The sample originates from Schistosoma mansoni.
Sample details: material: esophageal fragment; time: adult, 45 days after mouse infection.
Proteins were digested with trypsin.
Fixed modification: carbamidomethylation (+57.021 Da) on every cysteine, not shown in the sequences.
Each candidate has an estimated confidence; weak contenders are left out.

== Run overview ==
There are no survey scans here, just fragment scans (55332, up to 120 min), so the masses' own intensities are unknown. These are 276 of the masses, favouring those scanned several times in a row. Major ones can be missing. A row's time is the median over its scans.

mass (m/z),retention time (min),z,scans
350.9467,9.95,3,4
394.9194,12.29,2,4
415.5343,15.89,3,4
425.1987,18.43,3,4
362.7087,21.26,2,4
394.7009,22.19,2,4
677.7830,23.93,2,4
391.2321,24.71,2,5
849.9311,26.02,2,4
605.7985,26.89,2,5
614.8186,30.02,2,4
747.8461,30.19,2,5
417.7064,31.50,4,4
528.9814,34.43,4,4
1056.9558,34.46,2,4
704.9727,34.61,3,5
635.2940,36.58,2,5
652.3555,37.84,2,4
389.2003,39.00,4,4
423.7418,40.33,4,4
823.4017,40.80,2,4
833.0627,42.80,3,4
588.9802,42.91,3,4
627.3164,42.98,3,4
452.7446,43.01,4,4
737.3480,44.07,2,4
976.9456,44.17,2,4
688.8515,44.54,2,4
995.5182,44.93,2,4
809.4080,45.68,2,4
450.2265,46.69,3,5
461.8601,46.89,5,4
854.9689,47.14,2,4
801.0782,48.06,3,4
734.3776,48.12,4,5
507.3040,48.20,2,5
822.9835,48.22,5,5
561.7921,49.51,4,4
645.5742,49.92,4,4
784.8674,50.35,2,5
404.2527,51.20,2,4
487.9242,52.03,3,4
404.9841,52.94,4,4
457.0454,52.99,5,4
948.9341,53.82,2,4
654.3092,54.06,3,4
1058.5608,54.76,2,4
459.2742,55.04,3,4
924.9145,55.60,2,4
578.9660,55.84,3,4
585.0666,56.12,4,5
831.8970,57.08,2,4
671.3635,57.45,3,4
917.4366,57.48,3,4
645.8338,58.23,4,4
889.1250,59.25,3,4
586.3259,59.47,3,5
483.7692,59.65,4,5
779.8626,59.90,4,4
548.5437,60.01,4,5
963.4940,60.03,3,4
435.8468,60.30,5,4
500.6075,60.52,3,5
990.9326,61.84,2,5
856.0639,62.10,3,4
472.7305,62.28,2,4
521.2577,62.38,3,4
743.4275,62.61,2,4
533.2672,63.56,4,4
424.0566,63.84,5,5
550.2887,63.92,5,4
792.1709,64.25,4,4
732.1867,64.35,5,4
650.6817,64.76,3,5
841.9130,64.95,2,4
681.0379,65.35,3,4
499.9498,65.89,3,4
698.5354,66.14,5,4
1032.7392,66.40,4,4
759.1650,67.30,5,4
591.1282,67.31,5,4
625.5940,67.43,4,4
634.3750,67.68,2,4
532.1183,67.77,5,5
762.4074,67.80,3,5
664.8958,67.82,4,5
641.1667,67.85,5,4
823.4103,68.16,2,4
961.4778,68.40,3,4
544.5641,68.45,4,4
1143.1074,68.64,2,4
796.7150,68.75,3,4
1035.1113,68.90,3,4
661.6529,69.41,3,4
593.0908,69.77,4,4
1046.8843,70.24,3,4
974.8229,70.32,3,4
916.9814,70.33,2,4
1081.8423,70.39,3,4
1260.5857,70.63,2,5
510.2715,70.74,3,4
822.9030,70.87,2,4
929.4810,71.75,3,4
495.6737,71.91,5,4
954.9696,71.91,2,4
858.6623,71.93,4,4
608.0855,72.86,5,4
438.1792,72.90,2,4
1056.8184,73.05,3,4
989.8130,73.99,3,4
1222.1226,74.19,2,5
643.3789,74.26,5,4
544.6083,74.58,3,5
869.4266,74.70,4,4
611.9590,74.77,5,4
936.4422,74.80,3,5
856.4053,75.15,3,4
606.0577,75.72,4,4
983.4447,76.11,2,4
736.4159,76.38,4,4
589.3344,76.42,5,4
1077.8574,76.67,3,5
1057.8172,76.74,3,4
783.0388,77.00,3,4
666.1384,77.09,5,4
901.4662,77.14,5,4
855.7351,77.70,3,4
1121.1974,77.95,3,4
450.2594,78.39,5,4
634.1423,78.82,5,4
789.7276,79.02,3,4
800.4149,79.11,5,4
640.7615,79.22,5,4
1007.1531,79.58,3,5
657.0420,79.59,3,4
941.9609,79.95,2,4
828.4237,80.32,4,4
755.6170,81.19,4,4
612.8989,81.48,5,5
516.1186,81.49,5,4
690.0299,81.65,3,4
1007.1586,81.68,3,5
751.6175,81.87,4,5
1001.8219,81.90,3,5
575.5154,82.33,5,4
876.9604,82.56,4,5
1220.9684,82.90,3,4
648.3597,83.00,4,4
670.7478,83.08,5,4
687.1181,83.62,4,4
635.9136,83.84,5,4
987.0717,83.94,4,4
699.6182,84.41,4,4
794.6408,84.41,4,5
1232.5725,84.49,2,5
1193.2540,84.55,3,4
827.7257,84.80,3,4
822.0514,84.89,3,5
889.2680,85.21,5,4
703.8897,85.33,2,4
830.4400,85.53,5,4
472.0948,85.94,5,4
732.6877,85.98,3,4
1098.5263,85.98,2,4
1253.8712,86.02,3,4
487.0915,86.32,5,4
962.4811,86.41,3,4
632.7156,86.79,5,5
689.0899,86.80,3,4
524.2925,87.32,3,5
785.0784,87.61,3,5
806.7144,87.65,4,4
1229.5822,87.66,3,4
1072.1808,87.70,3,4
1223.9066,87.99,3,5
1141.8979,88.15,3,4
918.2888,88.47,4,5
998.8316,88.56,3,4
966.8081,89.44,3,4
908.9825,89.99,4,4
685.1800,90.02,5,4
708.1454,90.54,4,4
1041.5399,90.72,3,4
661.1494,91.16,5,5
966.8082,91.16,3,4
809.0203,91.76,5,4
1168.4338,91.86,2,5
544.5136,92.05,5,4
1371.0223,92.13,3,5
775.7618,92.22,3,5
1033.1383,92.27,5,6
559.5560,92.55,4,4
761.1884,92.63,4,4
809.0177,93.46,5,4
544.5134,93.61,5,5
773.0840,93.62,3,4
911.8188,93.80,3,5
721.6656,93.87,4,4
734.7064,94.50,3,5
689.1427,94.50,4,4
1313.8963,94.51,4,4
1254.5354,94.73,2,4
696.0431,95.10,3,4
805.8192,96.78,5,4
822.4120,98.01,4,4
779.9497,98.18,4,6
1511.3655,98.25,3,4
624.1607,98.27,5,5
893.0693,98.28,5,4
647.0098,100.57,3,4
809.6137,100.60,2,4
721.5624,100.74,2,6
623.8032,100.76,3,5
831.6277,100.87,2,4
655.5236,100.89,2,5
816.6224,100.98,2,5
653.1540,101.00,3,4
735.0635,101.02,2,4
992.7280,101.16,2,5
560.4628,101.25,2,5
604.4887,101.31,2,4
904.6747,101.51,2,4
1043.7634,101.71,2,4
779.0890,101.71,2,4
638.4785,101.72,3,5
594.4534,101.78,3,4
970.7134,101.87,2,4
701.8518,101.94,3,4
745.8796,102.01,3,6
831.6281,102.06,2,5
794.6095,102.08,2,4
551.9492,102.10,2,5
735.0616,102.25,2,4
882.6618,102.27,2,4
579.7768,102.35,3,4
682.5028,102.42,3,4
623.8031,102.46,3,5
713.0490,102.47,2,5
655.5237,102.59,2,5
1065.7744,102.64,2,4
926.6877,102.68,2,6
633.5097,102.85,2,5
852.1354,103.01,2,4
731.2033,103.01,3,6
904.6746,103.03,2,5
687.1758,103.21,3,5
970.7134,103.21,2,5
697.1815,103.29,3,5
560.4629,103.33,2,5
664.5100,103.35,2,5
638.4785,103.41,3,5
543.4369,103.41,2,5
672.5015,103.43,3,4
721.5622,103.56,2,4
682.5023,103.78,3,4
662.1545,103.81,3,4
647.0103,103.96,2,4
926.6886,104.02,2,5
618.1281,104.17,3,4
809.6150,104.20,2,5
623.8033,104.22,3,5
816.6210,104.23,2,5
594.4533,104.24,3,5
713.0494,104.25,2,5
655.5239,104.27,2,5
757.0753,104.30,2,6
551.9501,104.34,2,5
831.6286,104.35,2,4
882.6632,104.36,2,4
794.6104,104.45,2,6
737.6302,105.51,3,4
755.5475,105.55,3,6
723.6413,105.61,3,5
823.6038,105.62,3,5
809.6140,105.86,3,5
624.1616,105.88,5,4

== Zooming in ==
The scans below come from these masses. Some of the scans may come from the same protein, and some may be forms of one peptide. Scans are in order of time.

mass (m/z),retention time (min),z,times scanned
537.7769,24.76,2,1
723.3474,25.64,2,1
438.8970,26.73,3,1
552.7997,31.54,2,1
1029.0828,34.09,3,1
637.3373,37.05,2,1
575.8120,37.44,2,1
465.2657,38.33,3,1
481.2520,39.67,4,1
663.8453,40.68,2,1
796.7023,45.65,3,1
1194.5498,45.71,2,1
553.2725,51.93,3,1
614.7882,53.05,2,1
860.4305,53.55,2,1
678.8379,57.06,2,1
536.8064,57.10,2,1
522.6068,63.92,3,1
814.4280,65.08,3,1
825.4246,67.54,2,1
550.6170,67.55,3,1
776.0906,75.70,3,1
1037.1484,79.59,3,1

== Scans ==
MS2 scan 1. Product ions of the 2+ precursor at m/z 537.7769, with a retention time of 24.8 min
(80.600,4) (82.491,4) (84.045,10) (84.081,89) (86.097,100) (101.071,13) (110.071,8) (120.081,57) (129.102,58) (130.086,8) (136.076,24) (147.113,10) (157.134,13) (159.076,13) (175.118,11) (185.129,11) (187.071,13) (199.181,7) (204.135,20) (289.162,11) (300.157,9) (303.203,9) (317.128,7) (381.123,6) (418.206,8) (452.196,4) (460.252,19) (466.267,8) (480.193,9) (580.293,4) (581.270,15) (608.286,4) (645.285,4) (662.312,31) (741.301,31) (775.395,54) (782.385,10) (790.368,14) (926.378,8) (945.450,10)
Best match: DAIINNGTEK
How sure: 0.90
Annotation: 86.097 = L/I immonium, 84.081 = K-NH3 immonium, 129.102 = y1-H2O, 775.395 = y7, 662.312 = y6, 159.076 = a2, 187.071 = b2, 84.045 = E-H2O immonium, 147.113 = y1, 300.157 = b3, 130.086 = y1-NH3, 645.285 = y6-NH3

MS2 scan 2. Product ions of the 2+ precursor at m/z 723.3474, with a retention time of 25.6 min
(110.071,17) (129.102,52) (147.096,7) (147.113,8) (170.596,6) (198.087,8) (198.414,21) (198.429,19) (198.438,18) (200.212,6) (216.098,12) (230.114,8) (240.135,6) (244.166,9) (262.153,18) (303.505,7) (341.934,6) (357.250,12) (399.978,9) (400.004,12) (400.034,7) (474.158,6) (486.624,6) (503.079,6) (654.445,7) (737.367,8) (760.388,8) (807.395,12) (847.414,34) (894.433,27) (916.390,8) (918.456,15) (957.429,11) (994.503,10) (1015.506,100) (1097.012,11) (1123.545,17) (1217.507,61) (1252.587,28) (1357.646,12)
Best match: QSTNPASDSNSPLK
How sure: 0.99
Annotation: 1015.506 = y10, 129.102 = y1-H2O, 847.414 = y8, 918.456 = y9, 357.250 = y3, 216.098 = b2, 198.087 = b2-H2O, 760.388 = y7, 147.113 = y1

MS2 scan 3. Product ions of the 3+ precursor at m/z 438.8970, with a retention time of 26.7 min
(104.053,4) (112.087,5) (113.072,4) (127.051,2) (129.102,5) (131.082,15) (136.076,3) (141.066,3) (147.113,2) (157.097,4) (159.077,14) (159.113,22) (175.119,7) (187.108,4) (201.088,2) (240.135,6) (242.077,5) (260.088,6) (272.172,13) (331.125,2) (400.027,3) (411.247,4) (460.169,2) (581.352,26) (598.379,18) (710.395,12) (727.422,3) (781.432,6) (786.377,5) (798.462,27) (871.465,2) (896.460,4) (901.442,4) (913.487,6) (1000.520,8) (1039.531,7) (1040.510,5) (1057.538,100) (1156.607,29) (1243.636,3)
Best match: ASVGSDAEGLRPR
How sure: 0.99
Annotation: 1057.538 = y10, 1156.607 = y11, 798.462 = y7, 581.352 = y5-NH3, 159.113 = SV-CO internal, 598.379 = y5, 131.082 = a2, 159.077 = b2, 272.172 = y2, 710.395 = y6-NH3, 1000.520 = y9, 175.119 = y1, 1039.531 = y10-H2O, 260.088 = GSD internal, 913.487 = y8, 240.135 = b3-H2O, 781.432 = y7-NH3, 1040.510 = y10-NH3, 129.102 = VG-CO internal, 242.077 = GSD-H2O internal, 112.087 = R-NH3 immonium, 896.460 = y8-NH3, 411.247 = y3-NH3, 157.097 = VG internal, 187.108 = SV internal, 727.422 = y6, 141.066 = b2-H2O, 1243.636 = y12, 331.125 = GSDA internal, 201.088 = AE internal

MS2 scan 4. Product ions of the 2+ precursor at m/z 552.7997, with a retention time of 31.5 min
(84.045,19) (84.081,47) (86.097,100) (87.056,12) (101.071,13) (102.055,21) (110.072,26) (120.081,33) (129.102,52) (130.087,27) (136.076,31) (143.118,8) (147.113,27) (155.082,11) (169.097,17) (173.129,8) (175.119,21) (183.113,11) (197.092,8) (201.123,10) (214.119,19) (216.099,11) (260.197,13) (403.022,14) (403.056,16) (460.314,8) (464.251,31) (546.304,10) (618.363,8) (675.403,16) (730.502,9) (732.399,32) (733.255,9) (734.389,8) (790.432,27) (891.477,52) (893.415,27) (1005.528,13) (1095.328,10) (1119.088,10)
Best match: VNTDNTSLLK
How sure: 0.99
Annotation: 86.097 = L/I immonium, 129.102 = y1-H2O, 891.477 = y8, 84.081 = K-NH3 immonium, 147.113 = y1, 790.432 = y7, 130.087 = y1-NH3, 214.119 = b2, 675.403 = y6, 260.197 = y2, 1005.528 = y9, 87.056 = N immonium, 197.092 = b2-NH3, 460.314 = y4

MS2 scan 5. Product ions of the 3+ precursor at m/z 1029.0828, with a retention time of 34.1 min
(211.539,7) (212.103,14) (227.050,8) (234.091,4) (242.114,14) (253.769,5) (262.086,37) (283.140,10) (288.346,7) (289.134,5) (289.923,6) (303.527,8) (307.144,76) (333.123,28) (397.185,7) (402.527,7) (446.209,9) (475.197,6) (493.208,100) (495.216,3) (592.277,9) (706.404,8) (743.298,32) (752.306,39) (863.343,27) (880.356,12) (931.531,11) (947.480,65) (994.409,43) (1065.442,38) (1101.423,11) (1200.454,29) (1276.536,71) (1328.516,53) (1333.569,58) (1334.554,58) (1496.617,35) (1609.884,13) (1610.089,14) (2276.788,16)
Best match: TCAICHPECAQTCYGPNANQCVGECK
How sure: 0.99
Annotation: 493.208 = y4, 307.144 = y2, 1276.536 = y11, 1333.569 = y12, 1328.516 = b11, 994.409 = y8, 752.306 = y6, 1065.442 = y9, 262.086 = b2, 1496.617 = y13, 743.298 = b6, 1200.454 = b10, 333.123 = b3, 863.343 = y7-NH3, 212.103 = PN internal, 880.356 = y7, 283.140 = PNA internal, 446.209 = b4, 592.277 = y5, 397.185 = PNAN internal, 475.197 = y4-H2O, 289.134 = y2-H2O, 234.091 = a2

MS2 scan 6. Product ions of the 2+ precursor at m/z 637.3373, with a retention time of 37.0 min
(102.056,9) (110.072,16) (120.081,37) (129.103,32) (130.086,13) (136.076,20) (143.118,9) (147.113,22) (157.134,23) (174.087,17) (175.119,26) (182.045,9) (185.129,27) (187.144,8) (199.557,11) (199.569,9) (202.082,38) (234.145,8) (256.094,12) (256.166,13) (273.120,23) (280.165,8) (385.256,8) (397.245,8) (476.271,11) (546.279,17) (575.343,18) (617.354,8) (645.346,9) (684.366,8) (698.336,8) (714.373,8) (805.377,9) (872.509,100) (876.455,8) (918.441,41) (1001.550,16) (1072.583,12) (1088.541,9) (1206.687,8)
Best match: NSAEPTVVELSK
How sure: 0.99
Annotation: 872.509 = y8, 202.082 = b2, 129.103 = y1-H2O, 273.120 = b3, 147.113 = y1, 575.343 = y5, 174.087 = a2, 1001.550 = y9, 130.086 = y1-NH3, 1072.583 = y10, 256.094 = b3-NH3, 476.271 = y4, 102.056 = E immonium, 397.245 = PTVV internal, 234.145 = y2
Apparently also in the isolation window: RFNQVCVGTTSEM[Oxidation]PLR [z=3] - 175.119 = y1, 385.256 = y3, 546.279 = b4, 645.346 = b5, 805.377 = b6

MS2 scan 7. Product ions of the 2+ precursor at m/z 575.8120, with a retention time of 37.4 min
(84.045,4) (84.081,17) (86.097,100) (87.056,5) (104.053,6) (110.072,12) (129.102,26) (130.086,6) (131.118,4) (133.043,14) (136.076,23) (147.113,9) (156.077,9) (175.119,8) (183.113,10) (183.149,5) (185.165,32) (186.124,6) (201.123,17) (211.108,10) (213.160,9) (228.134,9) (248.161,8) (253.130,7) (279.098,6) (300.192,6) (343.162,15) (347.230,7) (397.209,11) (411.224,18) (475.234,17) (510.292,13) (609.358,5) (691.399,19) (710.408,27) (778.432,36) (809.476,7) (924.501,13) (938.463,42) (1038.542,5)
Best match: VLCSGSSLSLK
How sure: 0.99
Annotation: 86.097 = L/I immonium, 938.463 = y9, 778.432 = y8, 185.165 = a2, 129.102 = y1-H2O, 691.399 = y7, 84.081 = K-NH3 immonium, 201.123 = SL internal, 133.043 = C(cam) immonium, 183.113 = SL-H2O internal, 213.160 = b2, 147.113 = y1, 347.230 = y3, 130.086 = y1-NH3

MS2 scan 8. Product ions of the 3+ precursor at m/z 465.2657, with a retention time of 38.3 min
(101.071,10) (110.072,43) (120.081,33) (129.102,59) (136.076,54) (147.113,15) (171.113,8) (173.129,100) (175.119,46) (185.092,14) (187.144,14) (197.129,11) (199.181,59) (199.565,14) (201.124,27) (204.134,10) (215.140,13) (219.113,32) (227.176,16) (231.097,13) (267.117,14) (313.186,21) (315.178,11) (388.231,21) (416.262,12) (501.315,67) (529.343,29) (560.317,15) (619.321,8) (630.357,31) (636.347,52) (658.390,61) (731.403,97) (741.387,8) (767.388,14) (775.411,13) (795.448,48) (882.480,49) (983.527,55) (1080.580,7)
Best match: ILSPTSHELLQR
How sure: 0.99
Annotation: 658.390 = y5, 199.181 = a2, 983.527 = y8, 882.480 = y7, 795.448 = y6, 175.119 = y1, 110.072 = H immonium, 529.343 = y4, 227.176 = b2, 416.262 = y3, 101.071 = Q immonium, 1080.580 = y9
Apparently also in the isolation window: SLTELVNR [z=2] - 201.124 = b2, 388.231 = y3, 501.315 = y4, 630.357 = y5, 731.403 = y6

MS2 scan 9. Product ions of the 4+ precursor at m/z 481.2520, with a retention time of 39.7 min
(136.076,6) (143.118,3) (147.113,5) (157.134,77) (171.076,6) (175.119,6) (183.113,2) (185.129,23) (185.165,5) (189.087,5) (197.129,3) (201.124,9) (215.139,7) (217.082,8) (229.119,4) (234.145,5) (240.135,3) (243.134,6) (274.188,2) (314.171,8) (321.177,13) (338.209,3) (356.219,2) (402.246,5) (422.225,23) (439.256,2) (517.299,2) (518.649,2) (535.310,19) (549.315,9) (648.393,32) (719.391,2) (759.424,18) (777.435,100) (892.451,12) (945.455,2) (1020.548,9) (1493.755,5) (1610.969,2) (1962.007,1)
Best match: TDLVSEEKKDEVFQVR
How sure: 0.99
Annotation: 892.451 = y7, 1020.548 = y8, 549.315 = y4, 201.124 = DL-CO internal, 217.082 = b2, 175.119 = y1, 1493.755 = y12, 402.246 = y3, 189.087 = a2, 229.119 = DL internal, 274.188 = y2
Apparently also in the isolation window: AIELLTSSK [z=2] - 147.113 = y1, 185.129 = b2, 234.145 = y2, 314.171 = b3, 321.177 = y3, 422.225 = y4, 535.310 = y5, 648.393 = y6, 777.435 = y7

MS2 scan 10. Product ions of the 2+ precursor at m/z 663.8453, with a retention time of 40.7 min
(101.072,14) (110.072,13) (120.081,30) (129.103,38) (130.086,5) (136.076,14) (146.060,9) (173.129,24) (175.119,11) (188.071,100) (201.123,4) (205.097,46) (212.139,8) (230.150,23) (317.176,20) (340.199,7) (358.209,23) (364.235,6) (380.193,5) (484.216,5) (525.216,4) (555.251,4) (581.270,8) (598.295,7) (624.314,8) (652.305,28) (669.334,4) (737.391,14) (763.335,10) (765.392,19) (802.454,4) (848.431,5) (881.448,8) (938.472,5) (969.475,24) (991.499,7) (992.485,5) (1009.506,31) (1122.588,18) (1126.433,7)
Best match: TKQPPGGASNALW
How sure: 0.99
Annotation: 205.097 = y1, 1009.506 = b11, 969.475 = y10, 230.150 = b2, 358.209 = b3, 1122.588 = b12, 737.391 = b8, 101.072 = Q immonium, 212.139 = b2-H2O, 991.499 = b11-H2O, 340.199 = b3-H2O, 380.193 = QPPG internal, 938.472 = b10, 992.485 = b11-NH3, 484.216 = PGGASN internal

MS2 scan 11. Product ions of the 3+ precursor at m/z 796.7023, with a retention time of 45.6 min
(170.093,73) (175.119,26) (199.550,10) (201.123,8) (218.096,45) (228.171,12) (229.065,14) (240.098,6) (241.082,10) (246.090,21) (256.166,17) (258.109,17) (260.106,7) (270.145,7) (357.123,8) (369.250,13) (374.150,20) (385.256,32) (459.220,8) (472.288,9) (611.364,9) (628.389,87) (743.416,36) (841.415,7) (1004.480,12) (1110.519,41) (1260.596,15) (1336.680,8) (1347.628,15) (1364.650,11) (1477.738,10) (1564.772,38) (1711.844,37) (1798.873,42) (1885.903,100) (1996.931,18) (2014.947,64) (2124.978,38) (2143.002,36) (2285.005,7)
Best match: NMQESSFSLSGAQYDDSRPIR
How sure: 0.99
Annotation: 1885.903 = y17, 628.389 = y5, 2014.947 = y18, 218.096 = a2, 1798.873 = y16, 1564.772 = y14, 2124.978 = y19-H2O, 1711.844 = y15, 743.416 = y6, 2143.002 = y19, 385.256 = y3, 175.119 = y1, 246.090 = b2, 374.150 = b3, 1996.931 = y18-H2O, 258.109 = QE internal, 1347.628 = y12-NH3, 1260.596 = y11-NH3, 229.065 = b2-NH3, 1004.480 = y8-NH3, 1364.650 = y12, 1477.738 = y13, 611.364 = y5-NH3, 201.123 = SL internal, 357.123 = b3-NH3, 260.106 = MQ internal, 841.415 = y7-NH3, 240.098 = QE-H2O internal

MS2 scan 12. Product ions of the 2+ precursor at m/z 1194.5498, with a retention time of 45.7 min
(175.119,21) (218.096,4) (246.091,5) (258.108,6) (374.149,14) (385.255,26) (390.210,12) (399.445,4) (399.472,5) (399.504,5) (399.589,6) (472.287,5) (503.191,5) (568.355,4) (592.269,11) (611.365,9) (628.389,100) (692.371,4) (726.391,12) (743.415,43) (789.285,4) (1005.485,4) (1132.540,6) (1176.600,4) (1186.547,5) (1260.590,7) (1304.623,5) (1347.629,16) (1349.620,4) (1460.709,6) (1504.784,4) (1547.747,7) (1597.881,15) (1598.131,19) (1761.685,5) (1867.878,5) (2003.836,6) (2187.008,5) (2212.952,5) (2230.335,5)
The same neutral mass as scan 11, at another charge and at about the same time. The peaks in common include scan 11's b2, b3, y1, y3, y5 and y6.
Best match: NMQESSFSLSGAQYDDSRPIR
How sure: 0.90
Annotation: 628.389 = y5, 743.415 = y6, 385.255 = y3, 175.119 = y1, 1347.629 = y12-NH3, 374.149 = b3, 726.391 = y6-NH3, 611.365 = y5-NH3, 1547.747 = y14-NH3, 1260.590 = y11-NH3, 1132.540 = y9-NH3, 2003.836 = b18, 258.108 = QE internal, 1460.709 = y13-NH3, 1867.878 = y17-H2O, 246.091 = b2, 503.191 = b4, 218.096 = a2

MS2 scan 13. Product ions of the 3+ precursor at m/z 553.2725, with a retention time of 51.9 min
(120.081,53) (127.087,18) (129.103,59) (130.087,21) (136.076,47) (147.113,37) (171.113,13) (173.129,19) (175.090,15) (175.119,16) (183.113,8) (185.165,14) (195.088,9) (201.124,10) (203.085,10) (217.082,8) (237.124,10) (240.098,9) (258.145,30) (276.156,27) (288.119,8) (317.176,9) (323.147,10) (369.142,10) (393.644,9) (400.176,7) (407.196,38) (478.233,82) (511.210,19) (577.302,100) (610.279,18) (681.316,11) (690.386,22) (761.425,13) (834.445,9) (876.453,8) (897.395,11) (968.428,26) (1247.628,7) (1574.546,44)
Best match: GMGHQVATDALVAMEK
How sure: 0.99
Annotation: 577.302 = y5, 478.233 = y4, 129.103 = y1-H2O, 407.196 = y3, 147.113 = y1, 258.145 = y2-H2O, 276.156 = y2, 968.428 = b10, 690.386 = y6, 130.087 = y1-NH3, 511.210 = b5, 610.279 = b6, 175.090 = AM-CO internal, 761.425 = y7, 171.113 = VA internal, 681.316 = b7, 897.395 = b9, 203.085 = AM internal, 323.147 = GHQ internal, 195.088 = GH internal, 288.119 = ATD internal, 217.082 = TD internal, 876.453 = y8

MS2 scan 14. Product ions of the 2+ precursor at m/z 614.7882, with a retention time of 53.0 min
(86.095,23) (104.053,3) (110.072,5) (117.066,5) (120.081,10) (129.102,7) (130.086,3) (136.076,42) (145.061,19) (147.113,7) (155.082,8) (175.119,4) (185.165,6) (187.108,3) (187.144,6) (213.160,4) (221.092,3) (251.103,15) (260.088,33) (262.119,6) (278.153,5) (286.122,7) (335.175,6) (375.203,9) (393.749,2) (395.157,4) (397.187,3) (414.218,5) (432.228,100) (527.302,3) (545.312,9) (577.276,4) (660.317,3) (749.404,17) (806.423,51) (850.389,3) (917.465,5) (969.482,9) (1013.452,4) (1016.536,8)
Best match: SGDYGGFLPGMK
How sure: 0.99
Annotation: 432.228 = y4, 806.423 = y8, 136.076 = Y immonium, 260.088 = b3, 86.095 = L/I immonium, 145.061 = b2, 749.404 = y7, 120.081 = F immonium, 969.482 = y9, 375.203 = y7++, 545.312 = y5, 155.082 = PG internal, 286.122 = PGM internal, 147.113 = y1, 129.102 = y1-H2O, 335.175 = y3, 262.119 = GGF internal, 117.066 = a2, 414.218 = y4-H2O, 278.153 = y2, 130.086 = y1-NH3, 104.053 = M immonium, 221.092 = YG internal

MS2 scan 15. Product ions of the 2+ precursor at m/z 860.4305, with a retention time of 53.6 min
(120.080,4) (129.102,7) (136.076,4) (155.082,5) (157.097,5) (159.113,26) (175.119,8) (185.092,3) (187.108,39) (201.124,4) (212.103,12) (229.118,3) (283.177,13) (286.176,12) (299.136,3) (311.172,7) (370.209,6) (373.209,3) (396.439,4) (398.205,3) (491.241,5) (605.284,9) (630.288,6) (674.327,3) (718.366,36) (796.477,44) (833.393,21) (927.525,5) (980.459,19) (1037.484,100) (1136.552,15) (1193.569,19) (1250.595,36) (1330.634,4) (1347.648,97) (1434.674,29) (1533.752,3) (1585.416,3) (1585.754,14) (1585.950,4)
Best match: SVVSPGGVGFDINCGVR
How sure: 0.99
Annotation: 1037.484 = y9, 1347.648 = y13, 187.108 = b2, 718.366 = y6, 1250.595 = y12, 1434.674 = y14, 159.113 = a2, 833.393 = y7, 1193.569 = y11, 980.459 = y8, 1136.552 = y10, 212.103 = PGG internal, 286.176 = b3, 605.284 = y5, 175.119 = y1, 129.102 = GV-CO internal, 311.172 = PGGV internal, 155.082 = PG internal, 491.241 = y4, 157.097 = GV internal, 120.080 = F immonium, 201.124 = DI-CO internal, 299.136 = SPGG internal, 229.118 = DI internal, 185.092 = SP internal, 674.327 = y13++, 1533.752 = y15, 373.209 = b4

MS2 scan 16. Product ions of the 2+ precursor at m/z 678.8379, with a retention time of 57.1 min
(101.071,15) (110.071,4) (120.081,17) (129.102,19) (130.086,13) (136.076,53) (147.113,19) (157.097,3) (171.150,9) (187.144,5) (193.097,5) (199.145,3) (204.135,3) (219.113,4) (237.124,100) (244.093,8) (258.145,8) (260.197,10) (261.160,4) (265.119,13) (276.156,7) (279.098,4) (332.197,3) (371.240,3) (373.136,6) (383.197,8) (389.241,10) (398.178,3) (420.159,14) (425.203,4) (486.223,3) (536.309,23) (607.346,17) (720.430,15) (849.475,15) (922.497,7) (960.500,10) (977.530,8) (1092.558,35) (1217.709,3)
Best match: TYDQELAFLEK
How sure: 0.99
Annotation: 237.124 = a2, 136.076 = Y immonium, 1092.558 = y9, 536.309 = y4, 129.102 = y1-H2O, 147.113 = y1, 120.081 = F immonium, 607.346 = y5, 101.071 = Q immonium, 720.430 = y6, 849.475 = y7, 265.119 = b2, 130.086 = y1-NH3, 389.241 = y3, 960.500 = y8-NH3, 244.093 = DQ internal, 258.145 = y2-H2O, 977.530 = y8, 276.156 = y2, 373.136 = DQE internal, 219.113 = AF internal, 261.160 = FL internal, 279.098 = YD internal, 332.197 = LAF internal, 486.223 = DQEL internal

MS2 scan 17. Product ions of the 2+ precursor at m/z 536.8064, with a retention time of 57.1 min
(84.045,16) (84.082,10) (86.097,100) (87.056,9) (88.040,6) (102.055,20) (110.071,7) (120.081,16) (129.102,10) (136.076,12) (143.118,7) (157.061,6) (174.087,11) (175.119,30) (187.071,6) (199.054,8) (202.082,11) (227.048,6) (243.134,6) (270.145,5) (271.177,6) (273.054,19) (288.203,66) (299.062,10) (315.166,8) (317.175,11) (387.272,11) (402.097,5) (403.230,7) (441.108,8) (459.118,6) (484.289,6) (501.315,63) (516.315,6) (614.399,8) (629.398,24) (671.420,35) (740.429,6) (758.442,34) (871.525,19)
Best match: NSLEILDLR
How sure: 0.99
Annotation: 86.097 = L/I immonium, 288.203 = y2, 758.442 = y6, 175.119 = y1, 629.398 = y5, 102.055 = E immonium, 871.525 = y7, 84.045 = E-H2O immonium, 174.087 = a2, 202.082 = b2, 87.056 = a1, 315.166 = b3, 403.230 = y3, 516.315 = y4, 88.040 = D immonium, 271.177 = y2-NH3, 243.134 = LE internal, 740.429 = y6-H2O

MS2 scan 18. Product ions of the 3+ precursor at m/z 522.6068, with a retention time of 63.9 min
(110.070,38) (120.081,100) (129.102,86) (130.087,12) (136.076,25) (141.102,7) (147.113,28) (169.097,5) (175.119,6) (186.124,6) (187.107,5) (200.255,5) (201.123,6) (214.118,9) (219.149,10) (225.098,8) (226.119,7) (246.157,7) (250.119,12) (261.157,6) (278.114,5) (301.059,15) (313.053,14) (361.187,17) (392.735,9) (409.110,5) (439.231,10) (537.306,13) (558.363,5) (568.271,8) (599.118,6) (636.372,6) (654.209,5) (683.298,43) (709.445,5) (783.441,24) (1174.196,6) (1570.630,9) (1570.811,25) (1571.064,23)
Best match: HSTLEDVFVNYIK as its M+1 isotope
How sure: 0.99
Annotation: 120.081 = F immonium, 129.102 = y1-H2O, 683.298 = b6, 110.070 = H immonium, 147.113 = y1, 136.076 = Y immonium, 783.441 = y6, 361.187 = FVN internal, 537.306 = y4, 250.119 = NY-CO internal, 130.087 = y1-NH3, 439.231 = b4, 214.118 = VN internal, 568.271 = b5, 225.098 = b2, 636.372 = y5, 186.124 = VN-CO internal, 278.114 = NY internal

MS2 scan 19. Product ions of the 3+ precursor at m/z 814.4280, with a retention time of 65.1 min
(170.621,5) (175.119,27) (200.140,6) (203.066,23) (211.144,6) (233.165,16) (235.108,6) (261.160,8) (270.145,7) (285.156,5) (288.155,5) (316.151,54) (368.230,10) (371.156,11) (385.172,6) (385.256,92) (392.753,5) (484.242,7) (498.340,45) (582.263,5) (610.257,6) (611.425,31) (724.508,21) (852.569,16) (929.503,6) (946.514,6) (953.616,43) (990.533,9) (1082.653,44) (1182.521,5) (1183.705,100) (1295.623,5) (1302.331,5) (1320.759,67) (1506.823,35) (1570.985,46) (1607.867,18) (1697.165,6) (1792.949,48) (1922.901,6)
Best match: SDLFSVGQTGEHTETQLLLPIR
How sure: 0.99
Annotation: 1183.705 = y10, 385.256 = y3, 1320.759 = y11, 316.151 = b3, 1792.949 = y16, 498.340 = y4, 1082.653 = y9, 953.616 = y8, 1506.823 = y13, 611.425 = y5, 175.119 = y1, 203.066 = b2, 724.508 = y6, 1607.867 = y14, 233.165 = LF-CO internal, 852.569 = y7, 368.230 = y3-NH3, 261.160 = LF internal, 211.144 = LP internal, 946.514 = y17++, 235.108 = FS internal, 288.155 = a3, 285.156 = VGQ internal

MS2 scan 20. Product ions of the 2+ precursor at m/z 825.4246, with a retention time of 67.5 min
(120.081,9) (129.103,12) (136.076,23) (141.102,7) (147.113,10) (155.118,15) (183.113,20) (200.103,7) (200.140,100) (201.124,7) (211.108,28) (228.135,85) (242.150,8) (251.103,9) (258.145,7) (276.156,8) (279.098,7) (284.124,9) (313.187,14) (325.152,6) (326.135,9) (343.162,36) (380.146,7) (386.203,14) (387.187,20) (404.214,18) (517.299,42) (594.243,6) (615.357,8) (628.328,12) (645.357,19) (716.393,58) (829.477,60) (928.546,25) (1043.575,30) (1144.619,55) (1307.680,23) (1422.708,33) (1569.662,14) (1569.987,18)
Best match: NLDYTDVLAQLQEK
How sure: 0.99
Annotation: 200.140 = a2, 228.135 = b2, 829.477 = y7, 716.393 = y6, 1144.619 = y10, 517.299 = y4, 343.162 = b3, 1422.708 = y12, 1043.575 = y9, 211.108 = b2-NH3, 928.546 = y8, 1307.680 = y11, 136.076 = Y immonium, 387.187 = y3-NH3, 645.357 = y5, 404.214 = y3, 313.187 = LAQ internal, 386.203 = y3-H2O, 129.103 = y1-H2O, 628.328 = y5-NH3, 147.113 = y1, 326.135 = b3-NH3, 251.103 = DY-CO internal, 276.156 = y2, 242.150 = QL internal, 380.146 = DYT internal, 258.145 = y2-H2O, 200.103 = AQ internal, 279.098 = DY internal, 325.152 = b3-H2O

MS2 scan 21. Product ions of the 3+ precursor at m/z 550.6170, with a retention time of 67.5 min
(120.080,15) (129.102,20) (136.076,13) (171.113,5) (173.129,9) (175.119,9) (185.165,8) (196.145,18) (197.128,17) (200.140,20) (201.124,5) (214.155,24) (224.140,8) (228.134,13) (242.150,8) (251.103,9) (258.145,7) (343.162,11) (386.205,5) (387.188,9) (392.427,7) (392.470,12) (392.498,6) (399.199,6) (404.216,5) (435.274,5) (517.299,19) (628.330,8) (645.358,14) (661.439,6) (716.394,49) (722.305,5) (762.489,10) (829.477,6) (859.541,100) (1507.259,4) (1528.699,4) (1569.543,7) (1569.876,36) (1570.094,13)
The same neutral mass as scan 20, in a different charge state and at about the same time. The peaks in common include that scan's b2, b3, y3, y4, y5, y6 and y7.
Best match: NLDYTDVLAQLQEK
How sure: 0.99
Annotation: 716.394 = y6, 129.102 = y1-H2O, 200.140 = a2, 517.299 = y4, 645.358 = y5, 136.076 = Y immonium, 228.134 = b2, 343.162 = b3, 387.188 = y3-NH3, 628.330 = y5-NH3, 258.145 = y2-H2O, 829.477 = y7, 722.305 = b6, 404.216 = y3, 386.205 = y3-H2O
Apparently also in the isolation window: QLPTLILFR [z=2] - 175.119 = y1, 242.150 = b2, 435.274 = y3, 661.439 = y5, 762.489 = y6, 859.541 = y7

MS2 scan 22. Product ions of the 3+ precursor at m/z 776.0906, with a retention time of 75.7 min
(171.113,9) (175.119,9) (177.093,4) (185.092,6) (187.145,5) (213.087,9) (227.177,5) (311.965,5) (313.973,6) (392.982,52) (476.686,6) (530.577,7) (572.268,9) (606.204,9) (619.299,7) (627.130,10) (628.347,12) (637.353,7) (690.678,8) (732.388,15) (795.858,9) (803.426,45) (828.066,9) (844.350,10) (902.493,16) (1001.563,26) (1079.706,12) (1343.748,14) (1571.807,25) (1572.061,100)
Best match: AVETGNPELITTVVVALQEQSK
How sure: 0.90
Annotation: 803.426 = y7, 1001.563 = y9, 902.493 = y8, 732.388 = y6, 572.268 = b6, 171.113 = b2, 619.299 = y5

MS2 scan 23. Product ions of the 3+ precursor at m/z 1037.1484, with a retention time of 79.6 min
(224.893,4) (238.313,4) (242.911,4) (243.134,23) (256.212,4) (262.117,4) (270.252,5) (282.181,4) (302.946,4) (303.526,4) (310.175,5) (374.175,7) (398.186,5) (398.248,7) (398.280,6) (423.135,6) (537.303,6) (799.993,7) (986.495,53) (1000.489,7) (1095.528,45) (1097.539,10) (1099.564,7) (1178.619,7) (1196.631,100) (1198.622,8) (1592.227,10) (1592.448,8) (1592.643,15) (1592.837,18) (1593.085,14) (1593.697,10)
Best match: LEMINQDDLFCDFNSAPLGTGSFGAVYK
How sure: 0.90
Annotation: 1196.631 = y12, 986.495 = y10, 243.134 = b2, 1178.619 = y12-H2O, 374.175 = b3, 423.135 = FCD internal, 537.303 = y5, 310.175 = y2, 282.181 = APL internal, 262.117 = FN internal

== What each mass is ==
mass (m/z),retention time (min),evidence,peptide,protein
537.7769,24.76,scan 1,DAIINNGTEK,dihydropyrimidinase (G4VES1)
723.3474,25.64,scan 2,QSTNPASDSNSPLK,receptor protein-tyrosine kinase (A0A3Q0KJB8)
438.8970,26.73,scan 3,ASVGSDAEGLRPR,dihydropyrimidinase (G4VES1)
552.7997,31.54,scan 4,VNTDNTSLLK,receptor protein-tyrosine kinase (A0A3Q0KJB8)
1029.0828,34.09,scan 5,TCAICHPECAQTCYGPNANQCVGECK,receptor protein-tyrosine kinase (A0A3Q0KJB8)
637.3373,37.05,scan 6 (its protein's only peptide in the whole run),NSAEPTVVELSK,Putative mitochondrial 28S ribosomal protein S32 (S32mt) (MRP-S32) (G4VII4) (rests on one peptide)
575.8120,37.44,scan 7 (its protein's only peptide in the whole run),VLCSGSSLSLK,ATP-binding cassette sub-family A member 1 (A0A5K4FBX6) (rests on one peptide)
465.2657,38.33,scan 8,ILSPTSHELLQR,Vacuolar protein sorting-associated protein 16 homolog (A0A3Q0KKM0)
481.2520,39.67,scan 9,TDLVSEEKKDEVFQVR,"Ras-related GTP binding rag A,B/gtr1 (G4V5J2)"
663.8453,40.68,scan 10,TKQPPGGASNALW,dihydropyrimidinase (G4VES1)
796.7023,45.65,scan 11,NMQESSFSLSGAQYDDSRPIR,dihydropyrimidinase (G4VES1)
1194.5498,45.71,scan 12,NMQESSFSLSGAQYDDSRPIR,dihydropyrimidinase (G4VES1)
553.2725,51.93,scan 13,GMGHQVATDALVAMEK,RNA-splicing ligase RtcB homolog (A0A3Q0KHV1)
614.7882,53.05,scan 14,SGDYGGFLPGMK,RNA-splicing ligase RtcB homolog (A0A3Q0KHV1)
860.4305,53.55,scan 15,SVVSPGGVGFDINCGVR,RNA-splicing ligase RtcB homolog (A0A3Q0KHV1)
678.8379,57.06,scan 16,TYDQELAFLEK,RNA-splicing ligase RtcB homolog (A0A3Q0KHV1)
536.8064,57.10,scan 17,NSLEILDLR,receptor protein-tyrosine kinase (A0A3Q0KJB8)
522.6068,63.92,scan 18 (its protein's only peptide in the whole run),HSTLEDVFVNYIK as its M+1 isotope,ATP-binding cassette sub-family A member 1 (A0A5K4FBX6) (rests on one peptide)
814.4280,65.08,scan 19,SDLFSVGQTGEHTETQLLLPIR,receptor protein-tyrosine kinase (A0A3Q0KJB8)
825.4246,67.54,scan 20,NLDYTDVLAQLQEK,RNA-splicing ligase RtcB homolog (A0A3Q0KHV1)
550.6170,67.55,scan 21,NLDYTDVLAQLQEK,RNA-splicing ligase RtcB homolog (A0A3Q0KHV1)
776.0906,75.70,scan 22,AVETGNPELITTVVVALQEQSK,Vacuolar protein sorting-associated protein 16 homolog (A0A3Q0KKM0)
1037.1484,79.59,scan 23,LEMINQDDLFCDFNSAPLGTGSFGAVYK,receptor protein-tyrosine kinase (A0A3Q0KJB8)

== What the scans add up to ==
- Scans 1, 3, 10, 11 and 12: 4 peptides of dihydropyrimidinase (G4VES1). These scans cover residues 519-541, 550-570 and 575-587 of its 587 residues.
- Scans 2, 4, 5, 17, 19 and 23: 6 peptides of receptor protein-tyrosine kinase (A0A3Q0KJB8). These scans cover residues 133-141, 602-627, 1002-1029, 1404-1425, 1473-1482 and 1682-1695 of its 1703 residues.
- Scans 7 and 18: 2 peptides of ATP-binding cassette sub-family A member 1 (A0A5K4FBX6). These scans cover residues 1093-1103 and 2161-2173 of its 2183 residues.
- Scans 8 and 22: 2 peptides of Vacuolar protein sorting-associated protein 16 homolog (A0A3Q0KKM0). These scans cover residues 334-345 and 649-670 of its 961 residues.
- Scans 13, 14, 15, 16, 20 and 21: 5 peptides of RNA-splicing ligase RtcB homolog (A0A3Q0KHV1). These scans cover residues 4-14, 56-67, 109-125, 264-279 and 442-455 of its 505 residues.